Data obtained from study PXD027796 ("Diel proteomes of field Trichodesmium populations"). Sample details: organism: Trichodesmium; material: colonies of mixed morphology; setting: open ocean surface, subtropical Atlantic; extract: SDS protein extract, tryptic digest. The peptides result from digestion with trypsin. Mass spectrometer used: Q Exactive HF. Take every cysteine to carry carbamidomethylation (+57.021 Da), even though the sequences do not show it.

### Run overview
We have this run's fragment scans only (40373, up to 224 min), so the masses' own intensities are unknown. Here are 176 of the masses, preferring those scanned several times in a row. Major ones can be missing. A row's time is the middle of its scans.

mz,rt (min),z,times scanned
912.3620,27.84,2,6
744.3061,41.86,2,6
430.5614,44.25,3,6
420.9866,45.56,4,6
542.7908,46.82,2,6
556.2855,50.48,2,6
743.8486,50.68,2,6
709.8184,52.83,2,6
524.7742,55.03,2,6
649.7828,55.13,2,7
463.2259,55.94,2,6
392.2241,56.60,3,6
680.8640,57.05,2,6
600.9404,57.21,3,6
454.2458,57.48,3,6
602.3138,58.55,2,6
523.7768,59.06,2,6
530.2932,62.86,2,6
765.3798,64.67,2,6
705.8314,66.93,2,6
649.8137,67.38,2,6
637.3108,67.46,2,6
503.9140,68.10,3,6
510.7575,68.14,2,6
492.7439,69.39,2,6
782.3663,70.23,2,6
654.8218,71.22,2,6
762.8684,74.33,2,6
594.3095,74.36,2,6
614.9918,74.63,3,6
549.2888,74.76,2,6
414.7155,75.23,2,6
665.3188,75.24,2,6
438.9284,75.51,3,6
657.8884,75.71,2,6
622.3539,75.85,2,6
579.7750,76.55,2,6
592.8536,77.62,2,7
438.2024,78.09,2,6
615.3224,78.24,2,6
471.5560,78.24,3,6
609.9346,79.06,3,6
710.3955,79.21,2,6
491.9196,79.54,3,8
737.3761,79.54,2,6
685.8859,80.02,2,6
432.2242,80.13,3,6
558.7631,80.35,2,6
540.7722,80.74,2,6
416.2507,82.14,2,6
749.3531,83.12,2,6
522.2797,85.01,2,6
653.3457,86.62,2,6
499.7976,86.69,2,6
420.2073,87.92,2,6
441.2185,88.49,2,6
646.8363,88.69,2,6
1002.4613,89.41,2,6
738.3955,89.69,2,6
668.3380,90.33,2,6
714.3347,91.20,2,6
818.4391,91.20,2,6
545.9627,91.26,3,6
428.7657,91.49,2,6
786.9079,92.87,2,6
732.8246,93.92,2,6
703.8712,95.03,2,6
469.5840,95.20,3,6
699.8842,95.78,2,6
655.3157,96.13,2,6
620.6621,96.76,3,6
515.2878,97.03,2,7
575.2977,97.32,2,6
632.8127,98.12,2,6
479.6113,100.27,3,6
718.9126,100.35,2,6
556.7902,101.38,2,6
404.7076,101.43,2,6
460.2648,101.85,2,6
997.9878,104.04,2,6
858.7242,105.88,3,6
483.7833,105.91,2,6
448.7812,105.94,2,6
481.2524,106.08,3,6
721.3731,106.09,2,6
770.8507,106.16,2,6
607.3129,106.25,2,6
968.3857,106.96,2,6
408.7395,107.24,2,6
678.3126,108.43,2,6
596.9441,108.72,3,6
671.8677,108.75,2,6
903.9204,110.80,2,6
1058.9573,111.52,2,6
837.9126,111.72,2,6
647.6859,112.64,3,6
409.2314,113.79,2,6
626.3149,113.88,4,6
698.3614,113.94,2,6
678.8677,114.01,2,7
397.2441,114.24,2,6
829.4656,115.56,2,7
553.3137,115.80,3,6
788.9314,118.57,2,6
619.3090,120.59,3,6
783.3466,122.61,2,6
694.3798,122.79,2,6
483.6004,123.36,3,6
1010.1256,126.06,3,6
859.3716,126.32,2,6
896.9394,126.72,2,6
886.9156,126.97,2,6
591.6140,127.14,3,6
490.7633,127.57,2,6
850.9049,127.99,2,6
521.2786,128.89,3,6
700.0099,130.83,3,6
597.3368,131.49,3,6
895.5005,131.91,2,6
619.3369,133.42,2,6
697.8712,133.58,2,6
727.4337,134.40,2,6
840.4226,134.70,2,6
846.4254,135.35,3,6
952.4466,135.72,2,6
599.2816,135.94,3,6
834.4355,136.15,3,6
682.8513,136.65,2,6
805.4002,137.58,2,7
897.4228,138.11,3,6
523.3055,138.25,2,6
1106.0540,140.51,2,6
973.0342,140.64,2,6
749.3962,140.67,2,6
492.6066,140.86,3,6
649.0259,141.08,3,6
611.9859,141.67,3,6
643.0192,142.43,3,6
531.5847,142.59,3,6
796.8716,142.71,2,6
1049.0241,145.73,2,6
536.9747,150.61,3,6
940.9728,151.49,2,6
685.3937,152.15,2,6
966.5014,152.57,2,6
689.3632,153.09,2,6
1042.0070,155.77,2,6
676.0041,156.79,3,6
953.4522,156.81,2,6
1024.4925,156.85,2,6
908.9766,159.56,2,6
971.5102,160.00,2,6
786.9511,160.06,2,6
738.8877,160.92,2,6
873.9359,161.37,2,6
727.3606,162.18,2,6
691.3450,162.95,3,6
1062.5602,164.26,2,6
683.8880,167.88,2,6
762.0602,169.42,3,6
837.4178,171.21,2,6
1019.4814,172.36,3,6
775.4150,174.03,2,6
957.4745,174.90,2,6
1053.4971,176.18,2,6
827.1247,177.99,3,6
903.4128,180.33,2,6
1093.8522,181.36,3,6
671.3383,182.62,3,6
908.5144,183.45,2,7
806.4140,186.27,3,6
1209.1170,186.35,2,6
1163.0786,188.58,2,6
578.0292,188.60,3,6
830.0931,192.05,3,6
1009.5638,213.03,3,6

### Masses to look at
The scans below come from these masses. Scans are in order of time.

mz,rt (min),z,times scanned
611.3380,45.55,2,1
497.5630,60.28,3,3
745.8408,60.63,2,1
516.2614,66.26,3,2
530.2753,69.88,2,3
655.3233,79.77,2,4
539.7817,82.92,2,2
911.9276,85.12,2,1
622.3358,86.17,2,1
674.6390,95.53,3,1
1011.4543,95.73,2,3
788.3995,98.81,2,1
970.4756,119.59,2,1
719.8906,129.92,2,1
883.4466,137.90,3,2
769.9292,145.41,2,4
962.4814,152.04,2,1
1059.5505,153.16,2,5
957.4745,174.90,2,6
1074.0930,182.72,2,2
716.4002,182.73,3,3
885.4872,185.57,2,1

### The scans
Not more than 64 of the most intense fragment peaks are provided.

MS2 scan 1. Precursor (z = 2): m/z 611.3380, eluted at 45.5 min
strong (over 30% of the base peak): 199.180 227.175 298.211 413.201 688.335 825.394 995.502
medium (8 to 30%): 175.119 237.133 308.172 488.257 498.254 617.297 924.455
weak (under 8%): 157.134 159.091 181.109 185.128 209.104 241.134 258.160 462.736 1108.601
Candidate sequences:
1) LIAVHAENQAR, 0.99
Peak labels:
internal IA-CO	157.13
y_1	175.12
internal HA-CO	181.11
internal IA	185.13
a_2	199.18
internal HA	209.10
b_2	227.18
internal VH	237.13
b_3	298.21
internal AVH	308.17
y_7^2+	413.20
y_8^2+	462.74
y_4	488.26
y_9^2+	498.25
y_5	617.30
y_6	688.34
y_7	825.39
y_8	924.46
y_9	995.50

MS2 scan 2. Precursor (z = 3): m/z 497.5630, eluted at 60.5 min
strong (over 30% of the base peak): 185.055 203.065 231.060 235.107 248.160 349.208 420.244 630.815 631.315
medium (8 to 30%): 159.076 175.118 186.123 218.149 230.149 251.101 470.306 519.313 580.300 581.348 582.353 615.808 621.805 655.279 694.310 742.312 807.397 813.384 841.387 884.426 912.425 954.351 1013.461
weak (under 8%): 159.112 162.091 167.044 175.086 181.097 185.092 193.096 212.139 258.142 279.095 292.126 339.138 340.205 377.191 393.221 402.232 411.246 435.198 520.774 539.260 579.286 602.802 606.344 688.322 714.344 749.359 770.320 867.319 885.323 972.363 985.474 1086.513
Candidate sequences:
1) DDGYRYDSVATTK, 0.99
Peak labels:
a_2	203.07
y_2-H2O	230.15
b_2	231.06
y_2	248.16
internal SVA	258.14
y_3	349.21
internal GYR	377.19
y_4-H2O	402.23
y_4	420.24
internal RYD	435.20
y_5	519.31
y_9^2+	520.77
y_6	606.34
y_11-H2O^2+	621.81
y_11^2+	630.82
y_11^2+ isotope	631.32
y_12^2+	688.32
a_6	742.31
b_6	770.32
b_7-H2O	867.32
y_8	884.43
b_7	885.32
b_8-H2O	954.35
b_8	972.36

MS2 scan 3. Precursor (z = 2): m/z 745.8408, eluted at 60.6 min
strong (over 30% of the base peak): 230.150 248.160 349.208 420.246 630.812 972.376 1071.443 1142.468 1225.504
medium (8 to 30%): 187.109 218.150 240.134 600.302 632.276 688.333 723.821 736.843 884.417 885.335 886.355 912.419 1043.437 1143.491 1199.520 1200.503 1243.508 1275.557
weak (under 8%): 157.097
The same neutral mass as scan 2, in a different charge state and at about the same time. The peaks in common include that scan's b_7, b_8, y_2, y_3, y_4, y_11^2+ and y_12^2+.
Candidate sequences:
1) DDGYRYDSVATTK, 0.99
Peak labels:
internal SV	187.11
y_2-H2O	230.15
y_2	248.16
y_3	349.21
y_4	420.25
y_11^2+	630.81
y_12^2+	688.33
p-H2O^2+	736.84
b_7	885.34
b_8	972.38
a_9	1043.44
b_9	1071.44
b_10	1142.47
b_11-H2O	1225.50
b_11	1243.51

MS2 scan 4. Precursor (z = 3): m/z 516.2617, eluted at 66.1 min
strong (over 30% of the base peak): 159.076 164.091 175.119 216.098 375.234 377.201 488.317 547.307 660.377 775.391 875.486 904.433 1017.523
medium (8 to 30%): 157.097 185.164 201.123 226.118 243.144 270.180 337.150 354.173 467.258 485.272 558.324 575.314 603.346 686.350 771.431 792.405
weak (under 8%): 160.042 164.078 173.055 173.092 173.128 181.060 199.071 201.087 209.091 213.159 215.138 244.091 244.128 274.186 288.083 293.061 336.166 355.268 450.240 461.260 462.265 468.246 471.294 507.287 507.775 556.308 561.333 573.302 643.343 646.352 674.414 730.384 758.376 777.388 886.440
Candidate sequences: unassigned

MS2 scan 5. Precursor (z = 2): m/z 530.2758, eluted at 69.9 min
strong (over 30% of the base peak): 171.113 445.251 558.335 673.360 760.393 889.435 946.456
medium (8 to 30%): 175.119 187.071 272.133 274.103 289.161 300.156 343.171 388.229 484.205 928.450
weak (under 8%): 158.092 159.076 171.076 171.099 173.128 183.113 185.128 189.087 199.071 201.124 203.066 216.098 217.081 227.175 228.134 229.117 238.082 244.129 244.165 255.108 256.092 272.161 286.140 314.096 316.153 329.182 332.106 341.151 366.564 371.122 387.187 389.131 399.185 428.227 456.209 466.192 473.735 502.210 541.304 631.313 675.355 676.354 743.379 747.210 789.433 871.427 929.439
Candidate sequences:
1) LGESDLGVNR, 0.99
Peak labels:
y_1-NH3	158.09
internal GE-CO	159.08
b_2	171.11
y_1	175.12
internal GE	187.07
internal ES-CO	189.09
internal ES-H2O	199.07
internal DL-CO	201.12
internal SD	203.07
internal ES	217.08
internal DL	229.12
internal GES-H2O	256.09
y_2-NH3	272.13
a_3	272.16
internal GES	274.10
internal DLG	286.14
y_2	289.16
b_3	300.16
internal ESD-H2O	314.10
internal SDL	316.15
internal ESD	332.11
b_4	387.19
y_3	388.23
internal GESD	389.13
y_4-NH3	428.23
y_4	445.25
y_9^2+	473.74
b_5-H2O	484.21
b_5	502.21
y_5-NH3	541.30
y_5	558.34
y_6	673.36
y_7	760.39
y_8-H2O	871.43
y_8	889.44
y_9-H2O	928.45
y_9-NH3	929.44
y_9	946.46

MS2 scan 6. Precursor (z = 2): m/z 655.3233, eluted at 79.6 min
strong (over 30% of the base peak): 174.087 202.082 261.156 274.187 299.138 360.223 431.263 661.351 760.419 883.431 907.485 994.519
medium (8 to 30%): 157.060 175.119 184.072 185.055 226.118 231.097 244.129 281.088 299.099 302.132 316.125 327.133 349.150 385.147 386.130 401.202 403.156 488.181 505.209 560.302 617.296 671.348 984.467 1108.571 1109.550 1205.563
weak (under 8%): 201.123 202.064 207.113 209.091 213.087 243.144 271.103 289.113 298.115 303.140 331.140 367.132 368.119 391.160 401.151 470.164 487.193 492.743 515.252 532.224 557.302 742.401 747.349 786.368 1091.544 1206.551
Candidate sequences:
1) NSNSFVTEAVNK, 0.99
Peak labels:
a_2	174.09
b_2-H2O	184.07
b_2-NH3	185.06
internal VT	201.12
b_2	202.08
internal TE-H2O	213.09
internal TE	231.10
y_2-H2O	243.14
y_2-NH3	244.13
y_2	261.16
internal SNS-H2O	271.10
internal SNS	289.11
b_3-H2O	298.12
b_3-NH3	299.10
internal TEA	302.13
b_3	316.13
internal NSF-H2O	331.14
internal NSF	349.15
y_3	360.22
b_4-H2O	385.15
b_4-NH3	386.13
internal VTEA	401.20
b_4	403.16
y_4	431.26
y_5	560.30
y_6	661.35
y_7-H2O	742.40
y_7	760.42
y_8	907.49
y_9	994.52
y_10-NH3	1091.54
y_10	1108.57

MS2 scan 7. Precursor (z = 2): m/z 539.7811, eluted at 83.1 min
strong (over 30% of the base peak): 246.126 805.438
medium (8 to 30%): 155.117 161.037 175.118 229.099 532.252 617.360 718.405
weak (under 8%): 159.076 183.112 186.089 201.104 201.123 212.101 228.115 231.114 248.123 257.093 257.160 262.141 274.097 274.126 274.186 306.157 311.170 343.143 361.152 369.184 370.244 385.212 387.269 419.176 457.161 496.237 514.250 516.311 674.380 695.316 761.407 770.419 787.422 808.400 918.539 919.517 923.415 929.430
Candidate sequences: unidentified

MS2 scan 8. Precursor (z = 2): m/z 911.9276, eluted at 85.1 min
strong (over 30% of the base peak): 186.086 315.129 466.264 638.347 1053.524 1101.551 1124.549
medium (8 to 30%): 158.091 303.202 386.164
Candidate sequences:
1) NAEAANQASQEAATYGVK, 0.90
Peak labels:
a_2	158.09
b_2	186.09
y_3	303.20
b_3	315.13
b_4	386.16
y_4	466.26
y_6	638.35
y_10	1053.52
y_11	1124.55

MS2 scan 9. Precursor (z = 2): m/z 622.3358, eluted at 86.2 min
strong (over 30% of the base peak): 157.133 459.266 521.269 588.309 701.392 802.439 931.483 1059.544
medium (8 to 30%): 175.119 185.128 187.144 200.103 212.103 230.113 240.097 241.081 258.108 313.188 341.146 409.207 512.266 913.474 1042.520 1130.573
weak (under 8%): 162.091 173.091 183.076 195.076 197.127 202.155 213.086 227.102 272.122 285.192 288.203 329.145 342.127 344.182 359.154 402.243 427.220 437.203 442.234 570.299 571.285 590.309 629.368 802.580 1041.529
Candidate sequences:
1) LAQETLEGNLR, 0.99
Peak labels:
a_2	157.13
y_1	175.12
b_2	185.13
internal AQ	200.10
internal QE-CO	230.11
internal QE-H2O	240.10
internal QE	258.11
a_3	285.19
y_2	288.20
b_3	313.19
internal AQE	329.15
internal QET-H2O	341.15
internal ETL	344.18
internal QET	359.15
y_3	402.24
y_4	459.27
y_9-H2O^2+	521.27
y_5-H2O	570.30
y_5-NH3	571.29
y_5	588.31
y_6	701.39
y_7	802.44
y_8-H2O	913.47
y_8	931.48
y_9-H2O	1041.53
y_9-NH3	1042.52
y_9	1059.54
y_10	1130.57

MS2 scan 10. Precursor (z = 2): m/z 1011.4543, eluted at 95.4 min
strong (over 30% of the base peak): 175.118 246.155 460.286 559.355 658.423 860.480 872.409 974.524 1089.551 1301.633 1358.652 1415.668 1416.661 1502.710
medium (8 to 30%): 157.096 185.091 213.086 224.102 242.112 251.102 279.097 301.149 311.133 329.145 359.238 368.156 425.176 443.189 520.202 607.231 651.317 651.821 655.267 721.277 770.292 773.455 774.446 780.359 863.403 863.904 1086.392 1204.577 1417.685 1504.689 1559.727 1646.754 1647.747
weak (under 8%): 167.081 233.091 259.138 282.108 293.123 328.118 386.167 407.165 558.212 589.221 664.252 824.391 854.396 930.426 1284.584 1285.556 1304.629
Candidate sequences:
1) YDPSGSGGPDDNSDVVTIAR, 0.99
Peak labels:
internal PS-CO	157.10
internal PS-H2O	167.08
y_1	175.12
internal PS	185.09
internal DP	213.09
internal PSG-H2O	224.10
internal PSG	242.11
y_2	246.16
a_2	251.10
b_2	279.10
internal PSGS	329.15
y_3	359.24
internal PSGSG	386.17
internal PSGSGG	443.19
y_4	460.29
b_5	520.20
y_5	559.36
b_6-H2O	589.22
b_6	607.23
y_12^2+	651.32
y_12^2+ isotope	651.82
y_6	658.42
b_7	664.25
b_8	721.28
y_7	773.46
y_16^2+	780.36
y_8	860.48
y_18-H2O^2+	863.40
y_18-H2O^2+ isotope	863.90
y_18^2+	872.41
y_9	974.52
y_10	1089.55
y_11	1204.58
y_12	1301.63
y_13	1358.65
y_14	1415.67
y_14 isotope	1416.66
y_15	1502.71
y_16	1559.73
y_17	1646.75
y_17 isotope	1647.75

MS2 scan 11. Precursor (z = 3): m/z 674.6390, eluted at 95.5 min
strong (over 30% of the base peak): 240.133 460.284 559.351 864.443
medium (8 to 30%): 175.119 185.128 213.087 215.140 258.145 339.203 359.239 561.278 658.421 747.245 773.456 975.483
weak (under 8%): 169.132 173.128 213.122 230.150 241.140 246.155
The same neutral mass as scan 10, at another charge and at about the same time. Recurring here: that scan's y_1, y_2, y_3, y_4, y_5, y_6 and y_7.
Candidate sequences:
1) YDPSGSGGPDDNSDVVTIAR, 0.90
Peak labels:
y_1	175.12
internal IA	185.13
internal DP	213.09
internal TI	215.14
y_2	246.16
y_3	359.24
y_4	460.28
y_5	559.35
y_6	658.42
y_7	773.46

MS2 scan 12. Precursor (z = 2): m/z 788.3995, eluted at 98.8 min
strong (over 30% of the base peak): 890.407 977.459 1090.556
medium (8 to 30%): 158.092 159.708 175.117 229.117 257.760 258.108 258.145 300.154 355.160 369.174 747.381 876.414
Candidate sequences:
1) LDASVLTETGQNTAR, 0.99
Peak labels:
y_1-NH3	158.09
y_1	175.12
b_2	229.12
internal ASV	258.15
b_3	300.15
b_4-H2O	369.17
y_7	747.38
y_8	876.41
y_9	977.46
y_10	1090.56

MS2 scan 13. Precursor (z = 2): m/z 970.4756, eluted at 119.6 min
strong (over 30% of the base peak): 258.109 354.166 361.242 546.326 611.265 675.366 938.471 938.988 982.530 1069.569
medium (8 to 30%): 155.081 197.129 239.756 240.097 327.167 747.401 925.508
Candidate sequences:
1) (pyro)-QLEQEM(ox)LSGHIEGQTLK, 0.98
Peak labels:
a_2	197.13
internal EQ-H2O	240.10
internal EQ	258.11
b_3	354.17
y_3	361.24
y_5	546.33
b_5	611.27
y_6	675.37
y_8	925.51
p-CH4SO^2+	938.47
y_9	982.53
y_10	1069.57

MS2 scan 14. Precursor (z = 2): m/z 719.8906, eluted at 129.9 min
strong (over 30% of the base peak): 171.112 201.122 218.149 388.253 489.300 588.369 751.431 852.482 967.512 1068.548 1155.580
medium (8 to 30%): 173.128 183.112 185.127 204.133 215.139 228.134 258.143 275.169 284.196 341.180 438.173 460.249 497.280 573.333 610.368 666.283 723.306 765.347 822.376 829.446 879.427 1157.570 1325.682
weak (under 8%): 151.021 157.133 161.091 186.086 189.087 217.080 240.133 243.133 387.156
Candidate sequences:
1) LGISTDTYVTGLAK, 0.99
Peak labels:
internal LA-CO	157.13
internal ST-CO	161.09
b_2	171.11
internal LA	185.13
internal ST	189.09
y_2-NH3	201.12
internal TD	217.08
y_2	218.15
internal GIS-H2O	240.13
internal GIS	258.14
b_3	284.20
y_4	388.25
y_5	489.30
y_6	588.37
y_7	751.43
y_8	852.48
y_9	967.51
y_10	1068.55
y_11	1155.58
y_13	1325.68

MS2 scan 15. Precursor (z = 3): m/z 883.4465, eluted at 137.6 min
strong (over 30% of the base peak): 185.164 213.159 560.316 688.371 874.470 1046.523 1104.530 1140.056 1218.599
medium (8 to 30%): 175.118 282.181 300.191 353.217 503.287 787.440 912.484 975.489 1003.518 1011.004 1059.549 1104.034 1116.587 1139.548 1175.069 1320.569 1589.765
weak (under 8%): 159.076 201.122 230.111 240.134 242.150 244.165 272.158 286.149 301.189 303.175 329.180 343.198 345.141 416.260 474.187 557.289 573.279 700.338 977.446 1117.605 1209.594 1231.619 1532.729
Candidate sequences:
1) VVTAADAAGRFPSSSDLESVQGSIQR, 0.99
Peak labels:
y_1	175.12
internal VT	201.12
internal IQ	242.15
internal VTA	272.16
b_3-H2O	282.18
y_2-NH3	286.15
b_3	300.19
y_2	303.18
internal SIQ	329.18
internal VTAA	343.20
b_4-H2O	353.22
y_3	416.26
y_4	503.29
b_6	557.29
y_5	560.32
y_6	688.37
y_7	787.44
y_8	874.47
b_10	912.48
y_18^2+	975.49
y_9	1003.52
y_19^2+	1011.00
y_20^2+	1046.52
b_11	1059.55
y_21^2+	1104.03
y_21^2+ isotope	1104.53
y_10	1116.59
y_22^2+	1139.55
y_22^2+ isotope	1140.06
y_23^2+	1175.07
y_11	1231.62
b_16	1532.73
y_15	1589.77

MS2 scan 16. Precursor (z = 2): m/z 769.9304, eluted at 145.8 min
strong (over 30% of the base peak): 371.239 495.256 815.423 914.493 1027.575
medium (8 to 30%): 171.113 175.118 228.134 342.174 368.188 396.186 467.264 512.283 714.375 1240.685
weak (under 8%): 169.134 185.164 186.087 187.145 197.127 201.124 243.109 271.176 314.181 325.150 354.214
Candidate sequences:
1) GLGANVIVTEVDPVR, 0.99
Peak labels:
internal PV-CO	169.13
b_2	171.11
y_1	175.12
internal AN	186.09
internal PV	197.13
internal VT	201.12
b_3	228.13
internal GAN	243.11
internal GANV	342.17
y_3-NH3	354.21
y_3	371.24
b_5-NH3	396.19
b_6-NH3	495.26
b_6	512.28
y_6	714.38
y_7	815.42
y_8	914.49
y_9	1027.58
y_11	1240.69

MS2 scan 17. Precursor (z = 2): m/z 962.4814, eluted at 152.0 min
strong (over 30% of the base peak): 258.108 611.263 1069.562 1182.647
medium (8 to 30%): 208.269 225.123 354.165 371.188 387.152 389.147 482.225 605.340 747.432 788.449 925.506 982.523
Compared with scan 13, the neutral mass is about 15.99 Da lighter. Recurring here: scan 13's b_3, b_5, y_8, y_9 and y_10.
Candidate sequences:
1) (pyro)-QLEQEMLSGHIEGQTLK, 0.98
Peak labels:
b_2	225.12
internal EQ	258.11
b_3	354.17
internal EQE	387.15
internal QEM	389.15
b_4	482.23
b_5	611.26
y_7	788.45
y_8	925.51
y_9	982.52
y_10	1069.56
y_11	1182.65

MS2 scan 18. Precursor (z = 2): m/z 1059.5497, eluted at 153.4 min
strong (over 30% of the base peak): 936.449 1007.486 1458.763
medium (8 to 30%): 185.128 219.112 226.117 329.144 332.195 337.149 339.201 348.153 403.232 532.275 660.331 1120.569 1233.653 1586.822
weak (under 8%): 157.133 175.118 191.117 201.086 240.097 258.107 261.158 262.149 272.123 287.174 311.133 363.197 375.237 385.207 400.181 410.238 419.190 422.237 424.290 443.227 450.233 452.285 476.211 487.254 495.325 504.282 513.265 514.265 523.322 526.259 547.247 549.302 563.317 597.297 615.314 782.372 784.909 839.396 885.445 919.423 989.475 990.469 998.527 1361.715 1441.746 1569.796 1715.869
Candidate sequences: none found

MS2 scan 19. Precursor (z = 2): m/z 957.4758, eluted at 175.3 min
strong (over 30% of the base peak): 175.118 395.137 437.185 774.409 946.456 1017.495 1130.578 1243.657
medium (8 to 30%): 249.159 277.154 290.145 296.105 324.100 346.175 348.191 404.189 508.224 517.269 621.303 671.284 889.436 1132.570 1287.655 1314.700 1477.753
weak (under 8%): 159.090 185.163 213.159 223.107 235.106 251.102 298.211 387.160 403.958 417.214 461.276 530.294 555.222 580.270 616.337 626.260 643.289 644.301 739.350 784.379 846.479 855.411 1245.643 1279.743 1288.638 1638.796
Candidate sequences:
1) YICYALLAGDASVLNDR, 0.99
Peak labels:
y_1	175.12
internal VL-CO	185.16
internal VL	213.16
internal YA	235.11
a_2	249.16
b_2	277.15
y_2	290.15
internal CY-CO	296.11
internal ALL	298.21
internal CY	324.10
internal YAL	348.19
y_3-NH3	387.16
internal CYA	395.14
y_3	404.19
b_3	437.19
internal YALL	461.28
internal ICYA	508.22
y_4	517.27
y_5	616.34
a_5	643.29
b_5	671.28
y_7	774.41
y_8	889.44
y_9	946.46
y_10	1017.50
y_11	1130.58
y_12	1243.66
y_13	1314.70
y_14	1477.75

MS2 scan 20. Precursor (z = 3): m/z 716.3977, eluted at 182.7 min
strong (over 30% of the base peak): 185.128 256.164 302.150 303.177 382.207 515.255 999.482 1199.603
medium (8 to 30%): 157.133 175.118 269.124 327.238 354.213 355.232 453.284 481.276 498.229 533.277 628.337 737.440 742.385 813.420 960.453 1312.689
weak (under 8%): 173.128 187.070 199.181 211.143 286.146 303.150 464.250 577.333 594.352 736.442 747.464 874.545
Candidate sequences:
1) LAAVPGNIVLSLGEANLPDQR, 0.99
Peak labels:
a_2	157.13
y_1	175.12
b_2	185.13
internal GE	187.07
internal LP	211.14
b_3	256.16
internal PGN	269.12
y_2-NH3	286.15
y_2	303.18
a_4	327.24
b_4	355.23
internal PGNI	382.21
internal PGNIV	481.28
y_4-NH3	498.23
y_4	515.26
y_5	628.34
b_8	736.44
y_6	742.39
y_7	813.42
y_9	999.48
y_11	1199.60
y_12	1312.69

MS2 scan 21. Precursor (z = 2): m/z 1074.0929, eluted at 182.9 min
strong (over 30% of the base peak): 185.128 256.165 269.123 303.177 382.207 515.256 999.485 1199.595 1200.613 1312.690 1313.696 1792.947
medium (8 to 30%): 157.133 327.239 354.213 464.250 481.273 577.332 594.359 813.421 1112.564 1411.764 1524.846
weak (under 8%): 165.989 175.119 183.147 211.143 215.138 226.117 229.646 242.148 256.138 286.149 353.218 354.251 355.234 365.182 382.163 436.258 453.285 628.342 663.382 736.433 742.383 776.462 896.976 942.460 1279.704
The same neutral mass as scan 20, at another charge and at about the same time. The peaks in common include that scan's y_2, y_4, y_5, y_6, y_7, y_9, y_11 and y_12.
Candidate sequences:
1) LAAVPGNIVLSLGEANLPDQR, 0.99
Peak labels:
a_2	157.13
y_1	175.12
internal LP-CO	183.15
b_2	185.13
internal LP	211.14
internal AAV	242.15
b_3	256.17
internal PGN	269.12
y_2-NH3	286.15
y_2	303.18
a_4	327.24
b_4	355.23
internal PGNI	382.21
internal PGNIV	481.27
y_4	515.26
internal PGNIVL	594.36
y_5	628.34
b_8	736.43
y_6	742.38
y_7	813.42
y_17^2+	896.98
y_8	942.46
y_9	999.49
y_10	1112.56
y_11	1199.60
y_12	1312.69
y_12 isotope	1313.70
y_13	1411.76
y_14	1524.85
y_17	1792.95

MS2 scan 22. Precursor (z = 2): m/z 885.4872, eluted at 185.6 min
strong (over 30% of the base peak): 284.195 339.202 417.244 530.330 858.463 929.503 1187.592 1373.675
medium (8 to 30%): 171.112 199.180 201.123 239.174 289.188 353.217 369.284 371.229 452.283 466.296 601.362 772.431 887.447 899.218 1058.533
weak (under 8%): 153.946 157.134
Candidate sequences:
1) IGLISVEQ(deam)AEQAIQAAK, 0.99
Peak labels:
b_2	171.11
y_2-NH3	201.12
b_3	284.20
y_3	289.19
internal GLIS	371.23
y_4	417.24
b_5-H2O	466.30
y_5	530.33
y_6	601.36
y_8	858.46
y_9	929.50
y_10	1058.53
y_11	1187.59
y_13	1373.68

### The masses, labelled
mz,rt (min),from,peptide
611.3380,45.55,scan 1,LIAVHAENQAR
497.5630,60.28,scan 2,DDGYRYDSVATTK
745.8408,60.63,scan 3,DDGYRYDSVATTK
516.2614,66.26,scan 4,unassigned
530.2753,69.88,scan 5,LGESDLGVNR
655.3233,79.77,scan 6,NSNSFVTEAVNK
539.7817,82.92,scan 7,unassigned
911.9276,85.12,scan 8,NAEAANQASQEAATYGVK
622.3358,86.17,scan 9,LAQETLEGNLR
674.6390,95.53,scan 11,YDPSGSGGPDDNSDVVTIAR
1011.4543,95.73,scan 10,YDPSGSGGPDDNSDVVTIAR
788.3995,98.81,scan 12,LDASVLTETGQNTAR
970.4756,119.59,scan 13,(pyro)-QLEQEM(ox)LSGHIEGQTLK
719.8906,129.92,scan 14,LGISTDTYVTGLAK
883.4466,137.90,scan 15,VVTAADAAGRFPSSSDLESVQGSIQR
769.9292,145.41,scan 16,GLGANVIVTEVDPVR
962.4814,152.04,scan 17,(pyro)-QLEQEMLSGHIEGQTLK
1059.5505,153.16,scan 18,unassigned
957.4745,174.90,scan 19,YICYALLAGDASVLNDR
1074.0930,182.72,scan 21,LAAVPGNIVLSLGEANLPDQR
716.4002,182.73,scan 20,LAAVPGNIVLSLGEANLPDQR
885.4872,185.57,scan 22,IGLISVEQ(deam)AEQAIQAAK